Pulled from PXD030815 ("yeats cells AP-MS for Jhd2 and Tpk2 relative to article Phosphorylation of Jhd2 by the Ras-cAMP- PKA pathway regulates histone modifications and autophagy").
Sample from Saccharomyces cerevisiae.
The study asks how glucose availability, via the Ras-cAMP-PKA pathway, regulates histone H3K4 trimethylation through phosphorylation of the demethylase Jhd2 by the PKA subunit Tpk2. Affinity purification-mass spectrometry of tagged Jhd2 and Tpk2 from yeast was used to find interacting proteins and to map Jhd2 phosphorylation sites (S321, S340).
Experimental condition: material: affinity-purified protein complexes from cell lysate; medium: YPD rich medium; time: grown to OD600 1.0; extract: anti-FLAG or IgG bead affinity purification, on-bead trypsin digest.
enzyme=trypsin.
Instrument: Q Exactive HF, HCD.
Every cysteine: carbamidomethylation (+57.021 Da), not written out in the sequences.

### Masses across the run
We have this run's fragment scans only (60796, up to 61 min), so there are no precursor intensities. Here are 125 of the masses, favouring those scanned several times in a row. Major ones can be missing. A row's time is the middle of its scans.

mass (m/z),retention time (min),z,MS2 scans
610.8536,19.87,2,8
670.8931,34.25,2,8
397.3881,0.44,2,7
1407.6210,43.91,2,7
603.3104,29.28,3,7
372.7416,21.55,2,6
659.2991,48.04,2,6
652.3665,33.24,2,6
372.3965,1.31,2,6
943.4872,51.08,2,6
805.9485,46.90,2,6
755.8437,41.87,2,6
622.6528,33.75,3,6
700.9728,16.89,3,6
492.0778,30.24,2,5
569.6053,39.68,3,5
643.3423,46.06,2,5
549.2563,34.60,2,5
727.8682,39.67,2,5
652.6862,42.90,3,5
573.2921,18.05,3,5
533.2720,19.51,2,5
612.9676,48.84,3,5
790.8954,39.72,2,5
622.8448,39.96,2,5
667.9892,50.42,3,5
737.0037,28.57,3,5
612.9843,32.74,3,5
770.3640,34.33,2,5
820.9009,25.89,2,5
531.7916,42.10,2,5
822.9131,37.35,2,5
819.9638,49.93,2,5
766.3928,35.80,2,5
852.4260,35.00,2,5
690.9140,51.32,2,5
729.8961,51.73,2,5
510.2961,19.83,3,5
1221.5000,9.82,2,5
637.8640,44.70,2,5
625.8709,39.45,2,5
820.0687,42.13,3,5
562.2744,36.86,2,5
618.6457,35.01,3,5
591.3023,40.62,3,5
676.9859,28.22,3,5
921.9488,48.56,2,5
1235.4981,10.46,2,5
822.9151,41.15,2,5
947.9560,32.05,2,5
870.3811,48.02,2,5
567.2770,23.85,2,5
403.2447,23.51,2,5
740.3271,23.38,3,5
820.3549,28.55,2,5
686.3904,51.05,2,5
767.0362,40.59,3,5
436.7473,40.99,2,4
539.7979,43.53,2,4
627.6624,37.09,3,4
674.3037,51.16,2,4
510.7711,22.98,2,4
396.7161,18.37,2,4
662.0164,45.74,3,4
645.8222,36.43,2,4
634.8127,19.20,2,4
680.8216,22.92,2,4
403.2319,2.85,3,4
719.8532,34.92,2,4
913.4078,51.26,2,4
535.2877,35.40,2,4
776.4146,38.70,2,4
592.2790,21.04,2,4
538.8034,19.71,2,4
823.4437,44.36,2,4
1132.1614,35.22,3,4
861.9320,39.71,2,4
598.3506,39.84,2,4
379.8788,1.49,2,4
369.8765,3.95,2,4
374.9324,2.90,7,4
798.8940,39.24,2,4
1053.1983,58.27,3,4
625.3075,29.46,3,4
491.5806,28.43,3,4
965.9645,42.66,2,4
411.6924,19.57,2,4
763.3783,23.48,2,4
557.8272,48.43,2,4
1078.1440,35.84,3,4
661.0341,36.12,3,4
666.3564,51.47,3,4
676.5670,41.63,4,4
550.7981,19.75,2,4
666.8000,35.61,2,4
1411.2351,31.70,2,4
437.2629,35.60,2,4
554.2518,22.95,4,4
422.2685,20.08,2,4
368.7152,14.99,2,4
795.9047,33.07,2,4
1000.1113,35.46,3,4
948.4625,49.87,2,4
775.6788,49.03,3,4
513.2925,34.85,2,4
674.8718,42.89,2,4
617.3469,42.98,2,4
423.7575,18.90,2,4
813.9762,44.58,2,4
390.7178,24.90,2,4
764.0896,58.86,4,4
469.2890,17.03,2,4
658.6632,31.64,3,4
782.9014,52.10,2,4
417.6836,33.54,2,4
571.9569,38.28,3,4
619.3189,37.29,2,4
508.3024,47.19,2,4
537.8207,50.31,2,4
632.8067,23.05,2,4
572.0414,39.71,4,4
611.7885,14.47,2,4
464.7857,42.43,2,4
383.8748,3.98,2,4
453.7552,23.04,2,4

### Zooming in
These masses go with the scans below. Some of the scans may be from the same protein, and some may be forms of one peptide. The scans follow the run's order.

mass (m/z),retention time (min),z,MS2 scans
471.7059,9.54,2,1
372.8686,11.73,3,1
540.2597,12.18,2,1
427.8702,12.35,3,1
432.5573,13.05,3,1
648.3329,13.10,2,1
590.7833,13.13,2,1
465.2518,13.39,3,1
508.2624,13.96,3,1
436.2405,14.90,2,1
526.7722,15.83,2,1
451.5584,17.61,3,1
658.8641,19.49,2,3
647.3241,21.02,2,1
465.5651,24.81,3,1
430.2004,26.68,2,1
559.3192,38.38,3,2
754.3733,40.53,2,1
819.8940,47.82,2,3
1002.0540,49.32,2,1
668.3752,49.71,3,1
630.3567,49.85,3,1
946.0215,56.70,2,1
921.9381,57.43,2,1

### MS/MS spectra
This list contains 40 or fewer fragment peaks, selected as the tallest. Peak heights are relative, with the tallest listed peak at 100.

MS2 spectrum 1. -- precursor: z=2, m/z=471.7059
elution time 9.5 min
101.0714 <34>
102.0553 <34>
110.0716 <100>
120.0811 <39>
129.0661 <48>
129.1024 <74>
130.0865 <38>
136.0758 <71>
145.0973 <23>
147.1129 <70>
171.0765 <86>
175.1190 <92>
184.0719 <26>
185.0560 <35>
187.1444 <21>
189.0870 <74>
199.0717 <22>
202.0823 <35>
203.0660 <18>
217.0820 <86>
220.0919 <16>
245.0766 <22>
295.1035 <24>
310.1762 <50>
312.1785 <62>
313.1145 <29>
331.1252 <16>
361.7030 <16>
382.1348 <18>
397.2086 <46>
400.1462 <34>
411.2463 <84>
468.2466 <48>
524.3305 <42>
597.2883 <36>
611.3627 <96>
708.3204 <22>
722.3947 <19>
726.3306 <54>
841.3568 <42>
Sequence: TDEEASYK, almost certain, 99%
Protein: Small ribosomal subunit protein eS4B (RPS4B, P0CX36)
Explained peaks: 147.1129: y1, 310.1762: y2, 397.2086: y3, 468.2466: y4, 597.2883: y5, 726.3306: y6, 841.3568: y7, 217.0820: b2, 129.1024: y1-H2O, 130.0865: y1-NH3, 708.3204: y6-H2O, 199.0717: b2-H2O, 189.0870: a2, 102.0553: E immonium, 136.0758: Y immonium

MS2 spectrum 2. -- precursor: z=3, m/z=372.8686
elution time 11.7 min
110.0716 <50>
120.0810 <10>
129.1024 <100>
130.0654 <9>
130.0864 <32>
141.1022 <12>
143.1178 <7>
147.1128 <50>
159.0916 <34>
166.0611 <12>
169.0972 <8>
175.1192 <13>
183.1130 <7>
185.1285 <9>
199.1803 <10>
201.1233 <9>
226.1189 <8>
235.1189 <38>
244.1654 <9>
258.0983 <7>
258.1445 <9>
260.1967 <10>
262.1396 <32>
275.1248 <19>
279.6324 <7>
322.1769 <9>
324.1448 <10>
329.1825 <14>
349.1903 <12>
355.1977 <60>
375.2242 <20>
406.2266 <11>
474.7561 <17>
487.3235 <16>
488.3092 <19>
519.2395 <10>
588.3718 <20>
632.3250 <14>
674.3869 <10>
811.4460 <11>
Sequence: APHHWLLDK, almost certain, 99%
Protein: Small ribosomal subunit protein eS4B (RPS4B, P0CX36)
Explained peaks: 147.1128: y1, 262.1396: y2, 375.2242: y3, 488.3092: y4, 674.3869: y5, 811.4460: y6, 406.2266: y6 2+, 474.7561: y7 2+, 349.1903: y8 3+, 169.0972: b2, 129.1024: y1-H2O, 130.0864: y1-NH3, 329.1825: y5-NH3 2+, 141.1022: a2, 235.1189: internal-PH, 275.1248: internal-HH, 324.1448: internal-HW, 110.0716: H immonium, 159.0916: W immonium

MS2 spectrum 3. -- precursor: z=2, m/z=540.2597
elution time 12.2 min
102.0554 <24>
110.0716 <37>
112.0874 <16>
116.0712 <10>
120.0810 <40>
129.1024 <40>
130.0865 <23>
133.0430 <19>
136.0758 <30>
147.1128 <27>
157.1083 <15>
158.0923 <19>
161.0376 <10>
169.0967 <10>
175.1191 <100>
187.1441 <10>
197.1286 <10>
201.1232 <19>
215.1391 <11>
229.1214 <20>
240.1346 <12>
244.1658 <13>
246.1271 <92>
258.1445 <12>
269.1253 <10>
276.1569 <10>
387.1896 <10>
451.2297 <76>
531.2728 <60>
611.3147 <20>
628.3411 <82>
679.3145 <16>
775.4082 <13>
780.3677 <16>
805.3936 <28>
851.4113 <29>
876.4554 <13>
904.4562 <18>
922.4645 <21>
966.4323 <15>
Sequence: LDATNENFR, almost certain, 99%
Protein: Small ribosomal subunit protein eS4B (RPS4B, P0CX36)
Explained peaks: 175.1191: y1, 679.3145: y5, 780.3677: y6, 851.4113: y7, 966.4323: y8, 229.1214: b2, 157.1083: y1-H2O, 158.0923: y1-NH3, 201.1232: a2, 102.0554: E immonium, 112.0874: R-NH3 immonium, 120.0810: F immonium

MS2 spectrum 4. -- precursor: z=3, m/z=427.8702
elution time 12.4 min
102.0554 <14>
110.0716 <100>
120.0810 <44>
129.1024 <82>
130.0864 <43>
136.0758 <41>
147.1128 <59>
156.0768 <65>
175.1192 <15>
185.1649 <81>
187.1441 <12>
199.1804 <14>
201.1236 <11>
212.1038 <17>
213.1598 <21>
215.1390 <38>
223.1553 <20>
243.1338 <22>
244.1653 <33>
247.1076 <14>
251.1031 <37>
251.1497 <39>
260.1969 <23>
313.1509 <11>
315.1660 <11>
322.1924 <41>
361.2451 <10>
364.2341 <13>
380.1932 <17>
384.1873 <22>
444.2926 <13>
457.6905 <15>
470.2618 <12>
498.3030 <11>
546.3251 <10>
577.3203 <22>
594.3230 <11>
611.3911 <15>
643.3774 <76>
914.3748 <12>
Sequence: ERHDGGFDLVH, less likely, 35% / other, more likely than not, 65%
Protein: Small ribosomal subunit protein eS4B (RPS4B, P0CX36), if the peptide is right
Explained peaks: 156.0768: y1, 914.3748: b8, 457.6905: b8 2+, 102.0554: a1, 110.0716: H immonium, 120.0810: F immonium

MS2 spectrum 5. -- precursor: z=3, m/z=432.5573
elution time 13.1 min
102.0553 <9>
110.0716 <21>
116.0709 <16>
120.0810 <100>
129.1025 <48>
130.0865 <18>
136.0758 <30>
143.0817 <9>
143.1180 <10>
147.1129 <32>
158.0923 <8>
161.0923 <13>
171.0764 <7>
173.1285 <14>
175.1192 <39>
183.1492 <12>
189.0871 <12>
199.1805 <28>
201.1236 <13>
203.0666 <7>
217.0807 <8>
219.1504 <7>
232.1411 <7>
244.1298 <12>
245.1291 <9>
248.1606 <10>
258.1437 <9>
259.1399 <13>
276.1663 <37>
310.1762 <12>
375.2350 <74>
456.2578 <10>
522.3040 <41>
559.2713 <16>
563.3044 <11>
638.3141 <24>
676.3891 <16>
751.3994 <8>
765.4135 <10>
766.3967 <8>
Sequence: KDSLDNTFVTR, almost certain, 99%
Protein: Small ribosomal subunit protein eS4B (RPS4B, P0CX36)
Explained peaks: 175.1192: y1, 276.1663: y2, 375.2350: y3, 522.3040: y4, 244.1298: b2, 559.2713: b5, 158.0923: y1-NH3, 259.1399: y2-NH3, 173.1285: internal-SL-CO, 201.1236: internal-SL, 203.0666: internal-DS, 120.0810: F immonium

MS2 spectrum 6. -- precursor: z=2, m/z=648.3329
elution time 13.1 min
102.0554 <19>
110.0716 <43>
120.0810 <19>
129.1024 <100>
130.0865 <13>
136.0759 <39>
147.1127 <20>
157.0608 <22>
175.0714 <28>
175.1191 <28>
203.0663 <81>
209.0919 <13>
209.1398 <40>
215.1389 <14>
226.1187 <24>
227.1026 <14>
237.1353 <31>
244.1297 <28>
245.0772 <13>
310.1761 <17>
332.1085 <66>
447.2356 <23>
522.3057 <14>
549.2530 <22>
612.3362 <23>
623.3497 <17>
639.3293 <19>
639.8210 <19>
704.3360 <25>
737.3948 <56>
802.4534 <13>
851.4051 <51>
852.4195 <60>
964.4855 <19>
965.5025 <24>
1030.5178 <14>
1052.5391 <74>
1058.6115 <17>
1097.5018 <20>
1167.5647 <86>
Same neutral mass as scan 5, at another charge and at about the same time. The peaks in common include that scan's b2, y1 and y4.
Sequence: KDSLDNTFVTR, almost certain, 99%
Protein: Small ribosomal subunit protein eS4B (RPS4B, P0CX36)
Explained peaks: 175.1191: y1, 522.3057: y4, 623.3497: y5, 737.3948: y6, 852.4195: y7, 965.5025: y8, 1052.5391: y9, 1167.5647: y10, 244.1297: b2, 226.1187: b2-H2O, 227.1026: b2-NH3, 639.3293: precursor-H2O 2+, 639.8210: precursor-NH3 2+, 120.0810: F immonium

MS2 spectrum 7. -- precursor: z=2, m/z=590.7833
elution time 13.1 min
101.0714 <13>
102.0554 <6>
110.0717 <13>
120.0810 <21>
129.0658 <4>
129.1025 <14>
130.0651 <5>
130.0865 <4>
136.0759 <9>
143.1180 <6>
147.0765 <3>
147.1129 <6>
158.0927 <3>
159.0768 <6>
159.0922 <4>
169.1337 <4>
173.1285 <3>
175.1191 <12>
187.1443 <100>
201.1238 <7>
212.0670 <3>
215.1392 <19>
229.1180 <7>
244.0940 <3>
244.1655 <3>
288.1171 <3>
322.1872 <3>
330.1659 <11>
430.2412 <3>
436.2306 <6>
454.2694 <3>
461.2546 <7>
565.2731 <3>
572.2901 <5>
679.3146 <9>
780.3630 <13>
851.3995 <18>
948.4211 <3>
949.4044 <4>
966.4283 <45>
Relative to scan 3, this peptide measures about 101.05 Da heavier. Recurring here: that scan's y1, y5, y6, y7 and y8. Moved by the same mass: scan 3's b2 to 330.1659 (b3 here).
Sequence: TLDATNENFR, almost certain, 99%
Protein: Small ribosomal subunit protein eS4B (RPS4B, P0CX36)
Explained peaks: 175.1191: y1, 322.1872: y2, 436.2306: y3, 565.2731: y4, 679.3146: y5, 780.3630: y6, 851.3995: y7, 966.4283: y8, 215.1392: b2, 330.1659: b3, 158.0927: y1-NH3, 948.4211: y8-H2O, 949.4044: y8-NH3, 187.1443: a2, 201.1238: internal-LD-CO, 229.1180: internal-LD, 244.0940: internal-NE, 288.1171: internal-DAT, 102.0554: E immonium, 120.0810: F immonium

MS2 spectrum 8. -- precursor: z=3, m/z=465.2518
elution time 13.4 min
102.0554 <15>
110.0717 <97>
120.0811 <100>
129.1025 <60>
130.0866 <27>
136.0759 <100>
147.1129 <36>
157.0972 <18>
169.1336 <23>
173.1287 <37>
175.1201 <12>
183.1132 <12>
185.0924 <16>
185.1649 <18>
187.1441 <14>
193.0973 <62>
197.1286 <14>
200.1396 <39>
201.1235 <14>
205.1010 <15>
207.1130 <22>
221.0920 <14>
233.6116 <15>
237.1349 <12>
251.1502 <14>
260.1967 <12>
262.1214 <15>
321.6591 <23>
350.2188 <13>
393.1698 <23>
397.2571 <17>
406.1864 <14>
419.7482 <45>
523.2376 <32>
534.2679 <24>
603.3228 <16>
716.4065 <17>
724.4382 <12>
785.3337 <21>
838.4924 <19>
Sequence: RHDGGFDLVHIK, highly likely, 90%
Protein: Small ribosomal subunit protein eS4B (RPS4B, P0CX36)
Explained peaks: 147.1129: y1, 260.1967: y2, 397.2571: y3, 724.4382: y6, 205.1010: b3 2+, 233.6116: b4 2+, 523.2376: b5, 262.1214: b5 2+, 785.3337: b7, 393.1698: b7 2+, 129.1025: y1-H2O, 130.0866: y1-NH3, 350.2188: internal-LVH, 110.0717: H immonium, 120.0811: F immonium

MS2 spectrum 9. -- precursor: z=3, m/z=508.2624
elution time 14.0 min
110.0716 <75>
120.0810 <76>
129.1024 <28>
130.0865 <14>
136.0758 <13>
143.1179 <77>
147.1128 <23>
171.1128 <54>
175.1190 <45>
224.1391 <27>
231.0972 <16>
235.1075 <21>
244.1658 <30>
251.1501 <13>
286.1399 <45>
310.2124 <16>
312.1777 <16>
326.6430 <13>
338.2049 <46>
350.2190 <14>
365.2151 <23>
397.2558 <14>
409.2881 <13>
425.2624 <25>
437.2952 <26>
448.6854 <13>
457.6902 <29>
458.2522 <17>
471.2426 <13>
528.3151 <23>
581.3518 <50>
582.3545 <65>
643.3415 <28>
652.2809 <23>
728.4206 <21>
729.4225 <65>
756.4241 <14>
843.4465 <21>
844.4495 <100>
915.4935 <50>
Against scan 8, the neutral mass is about 129.03 Da heavier. The peaks in common include scan 8's y1 and y3. Shifted by that mass, divided by the ion's charge: that scan's b5 to 652.2809 (b6 here), b5 2+ to 326.6430 (b6 2+ here), b7 2+ to 457.6902 (b8 2+ here).
Sequence: ERHDGGFDLVHIK, highly likely, 90%
Protein: Small ribosomal subunit protein eS4B (RPS4B, P0CX36)
Explained peaks: 147.1128: y1, 397.2558: y3, 652.2809: b6, 326.6430: b6 2+, 457.6902: b8 2+, 129.1024: y1-H2O, 130.0865: y1-NH3, 448.6854: b8-H2O 2+, 350.2190: internal-LVH, 110.0716: H immonium, 120.0810: F immonium

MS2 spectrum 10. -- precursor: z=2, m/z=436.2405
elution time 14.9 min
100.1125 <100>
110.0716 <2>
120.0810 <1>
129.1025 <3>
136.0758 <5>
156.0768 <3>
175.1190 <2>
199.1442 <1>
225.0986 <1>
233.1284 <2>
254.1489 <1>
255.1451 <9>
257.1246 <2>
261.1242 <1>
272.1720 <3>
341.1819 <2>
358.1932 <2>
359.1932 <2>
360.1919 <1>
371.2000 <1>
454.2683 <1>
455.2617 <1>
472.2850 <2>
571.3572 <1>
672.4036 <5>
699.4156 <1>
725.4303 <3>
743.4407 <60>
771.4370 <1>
Sequence: GVPYVVTH, more likely than not, 75% / other, less likely, 25%
Protein: Small ribosomal subunit protein eS4B (RPS4B, P0CX36), if the peptide is right
Explained peaks: 156.0768: y1, 257.1246: y2, 455.2617: y4, 358.1932: y6 2+, 254.1489: b3, 129.1025: a2, 110.0716: H immonium, 136.0758: Y immonium

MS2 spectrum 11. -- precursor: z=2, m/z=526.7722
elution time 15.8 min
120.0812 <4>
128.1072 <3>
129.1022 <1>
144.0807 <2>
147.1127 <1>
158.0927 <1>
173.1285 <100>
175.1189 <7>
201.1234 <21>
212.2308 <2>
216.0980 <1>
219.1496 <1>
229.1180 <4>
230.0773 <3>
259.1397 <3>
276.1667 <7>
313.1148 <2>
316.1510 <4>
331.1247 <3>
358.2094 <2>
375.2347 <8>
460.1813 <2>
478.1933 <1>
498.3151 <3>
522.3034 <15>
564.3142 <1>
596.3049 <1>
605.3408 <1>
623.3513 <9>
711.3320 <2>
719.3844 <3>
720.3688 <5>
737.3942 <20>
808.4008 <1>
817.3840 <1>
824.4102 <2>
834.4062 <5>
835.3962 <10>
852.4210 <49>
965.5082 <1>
Relative to scan 5, the neutral mass is about 243.12 Da lighter. Recurring here: scan 5's y1, y2, y3 and y4. Moved by the same mass: that scan's b5 to 316.1510 (b3 here).
Sequence: SLDNTFVTR, almost certain, 99%
Protein: Small ribosomal subunit protein eS4B (RPS4B, P0CX36)
Explained peaks: 175.1189: y1, 276.1667: y2, 375.2347: y3, 522.3034: y4, 623.3513: y5, 737.3942: y6, 852.4210: y7, 965.5082: y8, 201.1234: b2, 316.1510: b3, 158.0927: y1-NH3, 259.1397: y2-NH3, 358.2094: y3-NH3, 605.3408: y5-H2O, 719.3844: y6-H2O, 720.3688: y6-NH3, 834.4062: y7-H2O, 835.3962: y7-NH3, 173.1285: a2, 216.0980: internal-NT, 229.1180: internal-LD, 230.0773: internal-DN, 313.1148: internal-DNT-H2O, 331.1247: internal-DNT, 478.1933: internal-DNTF, 120.0812: F immonium

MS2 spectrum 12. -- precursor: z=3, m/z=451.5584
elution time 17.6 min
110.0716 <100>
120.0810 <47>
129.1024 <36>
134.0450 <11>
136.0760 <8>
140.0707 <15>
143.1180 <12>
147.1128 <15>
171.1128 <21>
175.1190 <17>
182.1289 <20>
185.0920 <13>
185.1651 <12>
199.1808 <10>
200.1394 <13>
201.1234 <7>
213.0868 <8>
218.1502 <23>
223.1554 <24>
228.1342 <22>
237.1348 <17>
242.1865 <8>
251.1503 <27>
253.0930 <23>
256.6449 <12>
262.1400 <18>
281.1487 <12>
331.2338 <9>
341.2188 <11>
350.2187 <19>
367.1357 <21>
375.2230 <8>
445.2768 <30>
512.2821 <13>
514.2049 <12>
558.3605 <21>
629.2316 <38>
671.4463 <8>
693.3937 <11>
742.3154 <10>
Sequence: HDGGFDLVHIKD, almost certain, 99%
Protein: Small ribosomal subunit protein eS4B (RPS4B, P0CX36)
Explained peaks: 134.0450: y1, 262.1400: y2, 375.2230: y3, 512.2821: y4, 256.6449: y4 2+, 253.0930: b2, 367.1357: b4, 514.2049: b5, 629.2316: b6, 742.3154: b7, 223.1554: internal-HI-CO, 237.1348: internal-VH, 242.1865: internal-IK, 251.1503: internal-HI, 350.2187: internal-LVH, 110.0716: H immonium, 120.0810: F immonium

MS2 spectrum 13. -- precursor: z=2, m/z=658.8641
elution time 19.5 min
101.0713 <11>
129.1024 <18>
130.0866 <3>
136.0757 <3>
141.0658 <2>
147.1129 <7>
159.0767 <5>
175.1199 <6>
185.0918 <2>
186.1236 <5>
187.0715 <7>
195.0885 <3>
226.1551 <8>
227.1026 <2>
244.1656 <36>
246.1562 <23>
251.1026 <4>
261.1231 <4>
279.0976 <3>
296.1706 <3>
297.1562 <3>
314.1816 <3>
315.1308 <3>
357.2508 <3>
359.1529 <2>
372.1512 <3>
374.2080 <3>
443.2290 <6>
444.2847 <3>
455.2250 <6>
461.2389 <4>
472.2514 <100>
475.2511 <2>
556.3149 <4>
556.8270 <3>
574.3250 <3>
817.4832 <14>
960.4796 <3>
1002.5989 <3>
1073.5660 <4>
Sequence: GEQGKPYISLPK, almost certain, 99%
Protein: Small ribosomal subunit protein eS4B (RPS4B, P0CX36)
Explained peaks: 147.1129: y1, 244.1656: y2, 357.2508: y3, 444.2847: y4, 817.4832: y7, 1002.5989: y9, 187.0715: b2, 315.1308: b3, 372.1512: b4, 960.4796: b9, 1073.5660: b10, 129.1024: y1-H2O, 130.0866: y1-NH3, 226.1551: y2-H2O, 556.8270: y10-H2O 2+, 159.0767: a2, 314.1816: internal-QGK, 374.2080: internal-PYI, 443.2290: internal-EQGK, 461.2389: internal-PYIS, 574.3250: internal-PYISL, 101.0713: Q immonium, 136.0757: Y immonium

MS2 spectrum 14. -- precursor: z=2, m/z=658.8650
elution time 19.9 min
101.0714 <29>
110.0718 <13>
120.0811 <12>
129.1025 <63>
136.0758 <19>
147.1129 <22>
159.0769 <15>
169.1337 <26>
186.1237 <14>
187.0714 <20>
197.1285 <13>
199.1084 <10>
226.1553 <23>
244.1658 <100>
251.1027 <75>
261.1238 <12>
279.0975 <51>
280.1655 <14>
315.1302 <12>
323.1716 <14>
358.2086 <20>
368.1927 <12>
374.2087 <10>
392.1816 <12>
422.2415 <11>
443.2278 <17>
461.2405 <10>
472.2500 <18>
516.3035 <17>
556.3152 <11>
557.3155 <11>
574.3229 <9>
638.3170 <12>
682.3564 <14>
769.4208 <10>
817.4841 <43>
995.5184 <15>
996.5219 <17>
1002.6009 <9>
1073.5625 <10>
The same precursor as scan 13 and at about the same time. Shared peaks include that scan's b2, b3, b10, y1, y2, y7 and y9.
Sequence: GEQGKPYISLPK, highly likely, 85% / other, less likely, 15%
Protein: Small ribosomal subunit protein eS4B (RPS4B, P0CX36)
Explained peaks: 147.1129: y1, 244.1658: y2, 817.4841: y7, 1002.6009: y9, 187.0714: b2, 315.1302: b3, 1073.5625: b10, 129.1025: y1-H2O, 226.1553: y2-H2O, 557.3155: y10-NH3 2+, 159.0769: a2, 374.2087: internal-PYI, 443.2278: internal-EQGK, 461.2405: internal-PYIS, 574.3229: internal-PYISL, 101.0714: Q immonium, 136.0758: Y immonium

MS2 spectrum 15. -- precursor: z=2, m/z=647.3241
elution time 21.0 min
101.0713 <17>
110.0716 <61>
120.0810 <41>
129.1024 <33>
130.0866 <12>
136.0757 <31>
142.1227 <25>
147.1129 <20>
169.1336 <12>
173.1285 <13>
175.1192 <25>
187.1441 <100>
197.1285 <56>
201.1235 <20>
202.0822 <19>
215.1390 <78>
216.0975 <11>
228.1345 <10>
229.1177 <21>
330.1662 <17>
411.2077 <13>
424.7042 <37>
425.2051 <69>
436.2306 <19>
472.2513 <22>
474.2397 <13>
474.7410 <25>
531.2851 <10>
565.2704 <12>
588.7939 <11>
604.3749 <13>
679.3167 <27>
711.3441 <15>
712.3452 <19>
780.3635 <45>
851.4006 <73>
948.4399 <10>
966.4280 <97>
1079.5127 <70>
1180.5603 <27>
Relative to scan 7, the neutral mass is about 113.08 Da heavier. Shared peaks include that scan's y1, y3, y4, y5, y6, y7 and y8.
Sequence: ITLDATNENFR, almost certain, 99%
Protein: Small ribosomal subunit protein eS4B (RPS4B, P0CX36)
Explained peaks: 175.1192: y1, 436.2306: y3, 565.2704: y4, 679.3167: y5, 780.3635: y6, 851.4006: y7, 966.4280: y8, 1079.5127: y9, 1180.5603: y10, 215.1390: b2, 197.1285: b2-H2O, 712.3452: b7-NH3, 187.1441: a2, 201.1235: internal-LD-CO, 216.0975: internal-TN, 229.1177: internal-LD, 330.1662: internal-TLD, 120.0810: F immonium

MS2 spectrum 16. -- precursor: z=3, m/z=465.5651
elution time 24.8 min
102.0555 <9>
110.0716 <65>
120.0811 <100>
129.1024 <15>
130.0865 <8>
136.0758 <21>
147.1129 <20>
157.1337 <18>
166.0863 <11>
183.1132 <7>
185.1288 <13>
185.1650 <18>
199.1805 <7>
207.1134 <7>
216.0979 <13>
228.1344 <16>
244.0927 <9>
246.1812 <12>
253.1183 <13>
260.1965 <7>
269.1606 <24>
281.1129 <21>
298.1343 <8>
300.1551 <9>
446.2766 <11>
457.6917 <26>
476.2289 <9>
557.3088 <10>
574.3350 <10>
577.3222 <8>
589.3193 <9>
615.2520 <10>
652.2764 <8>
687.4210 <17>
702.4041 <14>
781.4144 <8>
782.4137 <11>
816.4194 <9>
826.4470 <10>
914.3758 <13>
Against scan 9, the neutral mass is about 128.09 Da lighter. The peaks in common include scan 9's b6 and b8 2+. Moved by the same mass: scan 9's y3 to 269.1606 (y2 here).
Sequence: ERHDGGFDLVHI, about even, 55% / other, about even, 45%
Protein: Small ribosomal subunit protein eS4B (RPS4B, P0CX36), if the peptide is right
Explained peaks: 269.1606: y2, 298.1343: b5 2+, 652.2764: b6, 914.3758: b8, 457.6917: b8 2+, 782.4137: y7-H2O, 102.0555: a1, 110.0716: H immonium, 120.0811: F immonium

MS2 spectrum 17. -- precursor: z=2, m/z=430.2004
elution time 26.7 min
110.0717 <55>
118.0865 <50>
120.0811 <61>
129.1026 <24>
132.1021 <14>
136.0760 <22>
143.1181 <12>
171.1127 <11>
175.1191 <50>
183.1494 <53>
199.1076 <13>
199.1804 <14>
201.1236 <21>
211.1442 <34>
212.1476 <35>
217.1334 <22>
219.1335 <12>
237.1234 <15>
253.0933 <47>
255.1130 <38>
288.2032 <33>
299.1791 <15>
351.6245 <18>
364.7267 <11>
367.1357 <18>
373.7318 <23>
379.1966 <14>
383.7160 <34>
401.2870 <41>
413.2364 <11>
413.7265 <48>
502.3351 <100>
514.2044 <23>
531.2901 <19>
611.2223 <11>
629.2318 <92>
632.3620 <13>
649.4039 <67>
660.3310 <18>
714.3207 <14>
Relative to scan 12, the neutral mass is about 493.27 Da lighter. Shared peaks include scan 12's b2, b4, b5 and b6.
Sequence: HDGGFDLV, almost certain, 98%
Protein: Small ribosomal subunit protein eS4B (RPS4B, P0CX36)
Explained peaks: 118.0865: y1, 253.0933: b2, 367.1357: b4, 514.2044: b5, 629.2318: b6, 611.2223: b6-H2O, 110.0717: H immonium, 120.0811: F immonium

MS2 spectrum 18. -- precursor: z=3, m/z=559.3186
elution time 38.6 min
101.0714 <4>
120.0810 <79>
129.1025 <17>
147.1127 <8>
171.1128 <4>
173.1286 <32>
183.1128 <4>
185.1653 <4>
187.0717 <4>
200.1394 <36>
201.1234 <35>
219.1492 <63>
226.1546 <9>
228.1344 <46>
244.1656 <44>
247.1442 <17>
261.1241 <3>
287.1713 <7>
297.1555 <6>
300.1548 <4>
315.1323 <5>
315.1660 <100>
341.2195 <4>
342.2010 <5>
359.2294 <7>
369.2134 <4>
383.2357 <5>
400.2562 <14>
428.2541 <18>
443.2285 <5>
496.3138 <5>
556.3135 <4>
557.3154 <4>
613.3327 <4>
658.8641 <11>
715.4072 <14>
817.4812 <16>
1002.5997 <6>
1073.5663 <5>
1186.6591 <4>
Against scan 14, this peptide measures about 359.22 Da heavier. Recurring here: that scan's y1, y2, y7 and y9.
Sequence: FVIGEQGKPYISLPK, highly likely, 90%
Protein: Small ribosomal subunit protein eS4B (RPS4B, P0CX36)
Explained peaks: 147.1127: y1, 244.1656: y2, 817.4812: y7, 1002.5997: y9, 658.8641: y12 2+, 715.4072: y13 2+, 247.1442: b2, 129.1025: y1-H2O, 226.1546: y2-H2O, 557.3154: y10-NH3 2+, 219.1492: a2, 300.1548: internal-IGE, 315.1323: internal-GEQ, 443.2285: internal-EQGK, 101.0714: Q immonium, 120.0810: F immonium

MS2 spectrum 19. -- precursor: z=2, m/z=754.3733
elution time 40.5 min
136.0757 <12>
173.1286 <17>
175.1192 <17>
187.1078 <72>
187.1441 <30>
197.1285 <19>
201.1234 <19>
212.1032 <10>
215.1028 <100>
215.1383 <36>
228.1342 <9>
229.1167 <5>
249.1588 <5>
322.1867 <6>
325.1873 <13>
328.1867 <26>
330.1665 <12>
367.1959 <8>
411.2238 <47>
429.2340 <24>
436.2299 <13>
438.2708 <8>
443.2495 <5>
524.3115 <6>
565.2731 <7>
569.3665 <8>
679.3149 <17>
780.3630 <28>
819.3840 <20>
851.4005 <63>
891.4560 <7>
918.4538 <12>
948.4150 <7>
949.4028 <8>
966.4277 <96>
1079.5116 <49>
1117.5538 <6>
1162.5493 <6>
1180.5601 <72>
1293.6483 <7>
Against scan 15, the neutral mass is about 214.10 Da heavier. Recurring here: scan 15's y3, y4, y5, y6, y7, y8, y9 and y10. Shifted by that mass: scan 15's b2 to 429.2340 (b4 here).
Sequence: DVITLDATNENFR, almost certain, 99%
Protein: Small ribosomal subunit protein eS4B (RPS4B, P0CX36)
Explained peaks: 175.1192: y1, 322.1867: y2, 436.2299: y3, 565.2731: y4, 679.3149: y5, 780.3630: y6, 851.4005: y7, 966.4277: y8, 1079.5116: y9, 1180.5601: y10, 1293.6483: y11, 215.1028: b2, 328.1867: b3, 429.2340: b4, 948.4150: y8-H2O, 949.4028: y8-NH3, 1162.5493: y10-H2O, 411.2238: b4-H2O, 524.3115: b5-H2O, 187.1078: a2, 187.1441: internal-IT-CO, 197.1285: internal-IT-H2O, 201.1234: internal-LD-CO, 215.1383: internal-IT, 229.1167: internal-LD, 330.1665: internal-TLD, 443.2495: internal-ITLD

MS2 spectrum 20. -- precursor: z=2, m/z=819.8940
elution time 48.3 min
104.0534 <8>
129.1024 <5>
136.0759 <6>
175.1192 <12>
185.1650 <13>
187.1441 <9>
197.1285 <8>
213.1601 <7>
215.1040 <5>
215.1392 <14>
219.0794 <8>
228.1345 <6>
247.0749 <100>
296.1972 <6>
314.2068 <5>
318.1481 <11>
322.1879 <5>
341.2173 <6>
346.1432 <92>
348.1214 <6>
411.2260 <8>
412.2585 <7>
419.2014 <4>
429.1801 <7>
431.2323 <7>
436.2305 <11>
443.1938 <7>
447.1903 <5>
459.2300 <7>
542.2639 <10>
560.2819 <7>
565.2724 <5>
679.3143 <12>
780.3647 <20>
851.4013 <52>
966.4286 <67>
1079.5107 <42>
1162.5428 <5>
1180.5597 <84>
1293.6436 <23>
Against scan 19, this peptide measures about 131.04 Da heavier. Shared peaks include scan 19's y4, y5, y6, y7, y8, y9, y10 and y11. Moved by the same mass: that scan's b2 to 346.1432 (b3 here), b3 to 459.2300 (b4 here).
Sequence: MDVITLDATNENFR, almost certain, 99%
Protein: Small ribosomal subunit protein eS4B (RPS4B, P0CX36)
Explained peaks: 175.1192: y1, 322.1879: y2, 436.2305: y3, 565.2724: y4, 679.3143: y5, 780.3647: y6, 851.4013: y7, 966.4286: y8, 1079.5107: y9, 1180.5597: y10, 1293.6436: y11, 247.0749: b2, 346.1432: b3, 459.2300: b4, 419.2014: y3-NH3, 1162.5428: y10-H2O, 542.2639: b5-H2O, 219.0794: a2, 318.1481: a3, 431.2323: a4, 185.1650: internal-VI-CO, 187.1441: internal-IT-CO, 197.1285: internal-IT-H2O, 213.1601: internal-VI, 215.1040: internal-DV, 215.1392: internal-IT, 296.1972: internal-VIT-H2O, 314.2068: internal-VIT, 104.0534: M immonium

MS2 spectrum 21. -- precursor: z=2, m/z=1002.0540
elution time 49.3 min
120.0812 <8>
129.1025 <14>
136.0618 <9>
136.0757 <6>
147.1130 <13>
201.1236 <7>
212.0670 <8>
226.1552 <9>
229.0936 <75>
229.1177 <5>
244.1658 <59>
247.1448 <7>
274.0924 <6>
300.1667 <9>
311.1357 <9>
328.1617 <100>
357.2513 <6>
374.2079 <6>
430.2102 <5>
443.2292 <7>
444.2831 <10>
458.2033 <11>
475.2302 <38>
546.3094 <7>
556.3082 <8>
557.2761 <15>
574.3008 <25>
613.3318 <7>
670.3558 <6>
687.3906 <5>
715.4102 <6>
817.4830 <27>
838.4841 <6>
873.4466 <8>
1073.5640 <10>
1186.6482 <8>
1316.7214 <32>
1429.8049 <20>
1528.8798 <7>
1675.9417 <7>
Against scan 18, this peptide measures about 327.16 Da heavier. Recurring here: that scan's y1, y2, y7 and y13 2+. Moved by the same mass: that scan's b2 to 574.3008 (b5 here).
Sequence: NNVFVIGEQGKPYISLPK, almost certain, 99%
Protein: Small ribosomal subunit protein eS4B (RPS4B, P0CX36)
Explained peaks: 147.1130: y1, 244.1658: y2, 357.2513: y3, 444.2831: y4, 817.4830: y7, 1316.7214: y12, 1429.8049: y13, 715.4102: y13 2+, 1528.8798: y14, 1675.9417: y15, 838.4841: y15 2+, 229.0936: b2, 328.1617: b3, 475.2302: b4, 574.3008: b5, 687.3906: b6, 873.4466: b8, 129.1025: y1-H2O, 226.1552: y2-H2O, 212.0670: b2-NH3, 311.1357: b3-NH3, 458.2033: b4-NH3, 557.2761: b5-NH3, 670.3558: b6-NH3, 300.1667: a3, 201.1236: internal-IS, 247.1448: internal-VF, 374.2079: internal-PYI, 443.2292: internal-EQGK, 120.0812: F immonium, 136.0757: Y immonium

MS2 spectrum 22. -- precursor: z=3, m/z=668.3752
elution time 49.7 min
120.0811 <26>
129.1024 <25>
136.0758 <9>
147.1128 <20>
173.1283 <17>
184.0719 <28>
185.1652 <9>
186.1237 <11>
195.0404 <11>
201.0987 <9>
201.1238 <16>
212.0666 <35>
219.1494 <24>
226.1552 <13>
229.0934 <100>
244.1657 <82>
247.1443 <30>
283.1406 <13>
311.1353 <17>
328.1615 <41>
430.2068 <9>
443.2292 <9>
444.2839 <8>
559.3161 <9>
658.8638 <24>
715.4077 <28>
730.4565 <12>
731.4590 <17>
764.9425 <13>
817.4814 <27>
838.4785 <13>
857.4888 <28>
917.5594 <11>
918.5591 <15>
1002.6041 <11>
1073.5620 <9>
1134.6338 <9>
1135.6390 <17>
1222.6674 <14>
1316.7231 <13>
Same neutral mass as scan 21, in a different charge state and at about the same time. The peaks in common include scan 21's b3, y1, y2, y4, y7, y12, y13 2+ and y15 2+.
Sequence: NNVFVIGEQGKPYISLPK, highly likely, 90%
Protein: Small ribosomal subunit protein eS4B (RPS4B, P0CX36)
Explained peaks: 147.1128: y1, 244.1657: y2, 444.2839: y4, 817.4814: y7, 1002.6041: y9, 1316.7231: y12, 658.8638: y12 2+, 715.4077: y13 2+, 764.9425: y14 2+, 838.4785: y15 2+, 559.3161: y15 3+, 229.0934: b2, 328.1615: b3, 129.1024: y1-H2O, 226.1552: y2-H2O, 212.0666: b2-NH3, 311.1353: b3-NH3, 201.0987: a2, 173.1283: internal-IS-CO, 186.1237: internal-GK, 201.1238: internal-IS, 219.1494: internal-VF-CO, 247.1443: internal-VF, 120.0811: F immonium, 136.0758: Y immonium

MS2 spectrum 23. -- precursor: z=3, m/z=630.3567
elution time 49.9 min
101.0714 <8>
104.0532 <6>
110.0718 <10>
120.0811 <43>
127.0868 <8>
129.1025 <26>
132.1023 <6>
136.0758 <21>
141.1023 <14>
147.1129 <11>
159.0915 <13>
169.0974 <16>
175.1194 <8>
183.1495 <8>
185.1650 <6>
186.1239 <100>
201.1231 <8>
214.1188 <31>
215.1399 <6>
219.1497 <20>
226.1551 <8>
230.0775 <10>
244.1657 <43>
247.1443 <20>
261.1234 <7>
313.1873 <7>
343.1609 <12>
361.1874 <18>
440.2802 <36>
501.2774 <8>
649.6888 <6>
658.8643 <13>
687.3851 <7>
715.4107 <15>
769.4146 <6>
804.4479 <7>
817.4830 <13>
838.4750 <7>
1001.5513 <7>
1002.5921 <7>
Against scan 21, this peptide measures about 114.05 Da lighter. Shared peaks include scan 21's y1, y2, y7, y13 2+ and y15 2+. Shifted by that mass: scan 21's b3 to 214.1188 (b2 here), b4 to 361.1874 (b3 here).
Sequence: NVFVIGEQGKPYISLPK, almost certain, 99%
Protein: Small ribosomal subunit protein eS4B (RPS4B, P0CX36)
Explained peaks: 147.1129: y1, 244.1657: y2, 817.4830: y7, 1002.5921: y9, 658.8643: y12 2+, 715.4107: y13 2+, 838.4750: y15 2+, 214.1188: b2, 361.1874: b3, 129.1025: y1-H2O, 226.1551: y2-H2O, 186.1239: a2, 201.1231: internal-IS, 219.1497: internal-VF-CO, 247.1443: internal-VF, 261.1234: internal-PY, 101.0714: Q immonium, 120.0811: F immonium, 136.0758: Y immonium

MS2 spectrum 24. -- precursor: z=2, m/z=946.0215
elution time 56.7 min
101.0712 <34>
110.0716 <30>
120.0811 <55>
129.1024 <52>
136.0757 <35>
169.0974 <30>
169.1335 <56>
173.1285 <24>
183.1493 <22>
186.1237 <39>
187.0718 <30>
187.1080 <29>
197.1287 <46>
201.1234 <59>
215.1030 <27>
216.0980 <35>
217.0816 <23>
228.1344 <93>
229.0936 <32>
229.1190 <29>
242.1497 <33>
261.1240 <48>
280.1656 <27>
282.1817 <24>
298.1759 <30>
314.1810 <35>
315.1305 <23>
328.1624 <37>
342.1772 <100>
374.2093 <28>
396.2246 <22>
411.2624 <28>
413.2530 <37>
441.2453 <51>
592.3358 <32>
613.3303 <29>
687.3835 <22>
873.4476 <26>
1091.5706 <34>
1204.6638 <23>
Sequence: LNNVFVIGEQGKPYISL, highly likely, 90%
Protein: Small ribosomal subunit protein eS4B (RPS4B, P0CX36)
Explained peaks: 592.3358: y5, 1091.5706: y10, 1204.6638: y11, 228.1344: b2, 342.1772: b3, 441.2453: b4, 687.3835: b6, 201.1234: y2-H2O, 314.1810: a3, 413.2530: a4, 315.1305: internal-GEQ, 328.1624: internal-NNV, 374.2093: internal-PYI, 101.0712: Q immonium, 120.0811: F immonium, 136.0757: Y immonium

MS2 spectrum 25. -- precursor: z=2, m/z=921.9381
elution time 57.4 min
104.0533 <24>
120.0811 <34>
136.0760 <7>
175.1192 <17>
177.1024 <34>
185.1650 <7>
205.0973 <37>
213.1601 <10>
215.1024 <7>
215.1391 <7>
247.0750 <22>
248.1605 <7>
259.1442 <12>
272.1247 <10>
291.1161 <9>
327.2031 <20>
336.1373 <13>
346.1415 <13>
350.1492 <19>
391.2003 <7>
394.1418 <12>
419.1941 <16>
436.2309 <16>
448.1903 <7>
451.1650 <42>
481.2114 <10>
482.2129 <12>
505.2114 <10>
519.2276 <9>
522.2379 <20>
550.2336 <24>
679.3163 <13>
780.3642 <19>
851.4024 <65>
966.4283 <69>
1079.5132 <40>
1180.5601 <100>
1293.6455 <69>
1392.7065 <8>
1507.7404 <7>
Compared with scan 20, this peptide measures about 204.09 Da heavier. Shared peaks include scan 20's y3, y5, y6, y7, y8, y9, y10 and y11. Moved by the same mass: that scan's b2 to 451.1650 (b4 here), b3 to 550.2336 (b5 here).
Sequence: GFMDVITLDATNENFR, almost certain, 99%
Protein: Small ribosomal subunit protein eS4B (RPS4B, P0CX36)
Explained peaks: 175.1192: y1, 436.2309: y3, 679.3163: y5, 780.3642: y6, 851.4024: y7, 966.4283: y8, 1079.5132: y9, 1180.5601: y10, 1293.6455: y11, 1392.7065: y12, 1507.7404: y13, 205.0973: b2, 336.1373: b3, 451.1650: b4, 550.2336: b5, 177.1024: a2, 522.2379: a5, 185.1650: internal-VI-CO, 213.1601: internal-VI, 215.1024: internal-DV, 215.1391: internal-IT, 247.0750: internal-MD, 346.1415: internal-MDV, 394.1418: internal-FMD, 104.0533: M immonium, 120.0811: F immonium

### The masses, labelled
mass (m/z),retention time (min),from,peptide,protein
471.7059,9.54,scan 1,TDEEASYK,RPS4B
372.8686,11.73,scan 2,APHHWLLDK,RPS4B
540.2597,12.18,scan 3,LDATNENFR,RPS4B
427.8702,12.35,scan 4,ERHDGGFDLVH (only a guess),"RPS4B, if the peptide is right"
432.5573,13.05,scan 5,KDSLDNTFVTR,RPS4B
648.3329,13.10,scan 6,KDSLDNTFVTR,RPS4B
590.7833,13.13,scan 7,TLDATNENFR,RPS4B
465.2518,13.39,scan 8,RHDGGFDLVHIK,RPS4B
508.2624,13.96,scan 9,ERHDGGFDLVHIK,RPS4B
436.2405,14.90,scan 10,GVPYVVTH (uncertain),"RPS4B, if the peptide is right"
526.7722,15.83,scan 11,SLDNTFVTR,RPS4B
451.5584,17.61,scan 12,HDGGFDLVHIKD,RPS4B
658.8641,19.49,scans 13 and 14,GEQGKPYISLPK,RPS4B
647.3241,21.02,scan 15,ITLDATNENFR,RPS4B
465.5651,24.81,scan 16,ERHDGGFDLVHI (uncertain),"RPS4B, if the peptide is right"
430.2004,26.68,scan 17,HDGGFDLV,RPS4B
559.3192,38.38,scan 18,FVIGEQGKPYISLPK,RPS4B
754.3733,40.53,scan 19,DVITLDATNENFR,RPS4B
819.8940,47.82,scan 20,MDVITLDATNENFR,RPS4B
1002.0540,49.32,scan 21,NNVFVIGEQGKPYISLPK,RPS4B
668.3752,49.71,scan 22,NNVFVIGEQGKPYISLPK,RPS4B
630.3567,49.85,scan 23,NVFVIGEQGKPYISLPK,RPS4B
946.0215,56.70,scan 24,LNNVFVIGEQGKPYISL,RPS4B
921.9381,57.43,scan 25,GFMDVITLDATNENFR,RPS4B

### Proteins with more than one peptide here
- Scans 1, 2, 3, 5, 6, 7, 8, 9, 11, 12, 13, 14, 15, 17, 18, 19, 20, 21, 22, 23, 24 and 25: 19 peptides of Small ribosomal subunit protein eS4B (RPS4B, P0CX36). These scans cover residues 14-22, 85-100, 115-122 and 199-240 of its 261 residues. Scans 4, 10 and 16 may belong here too.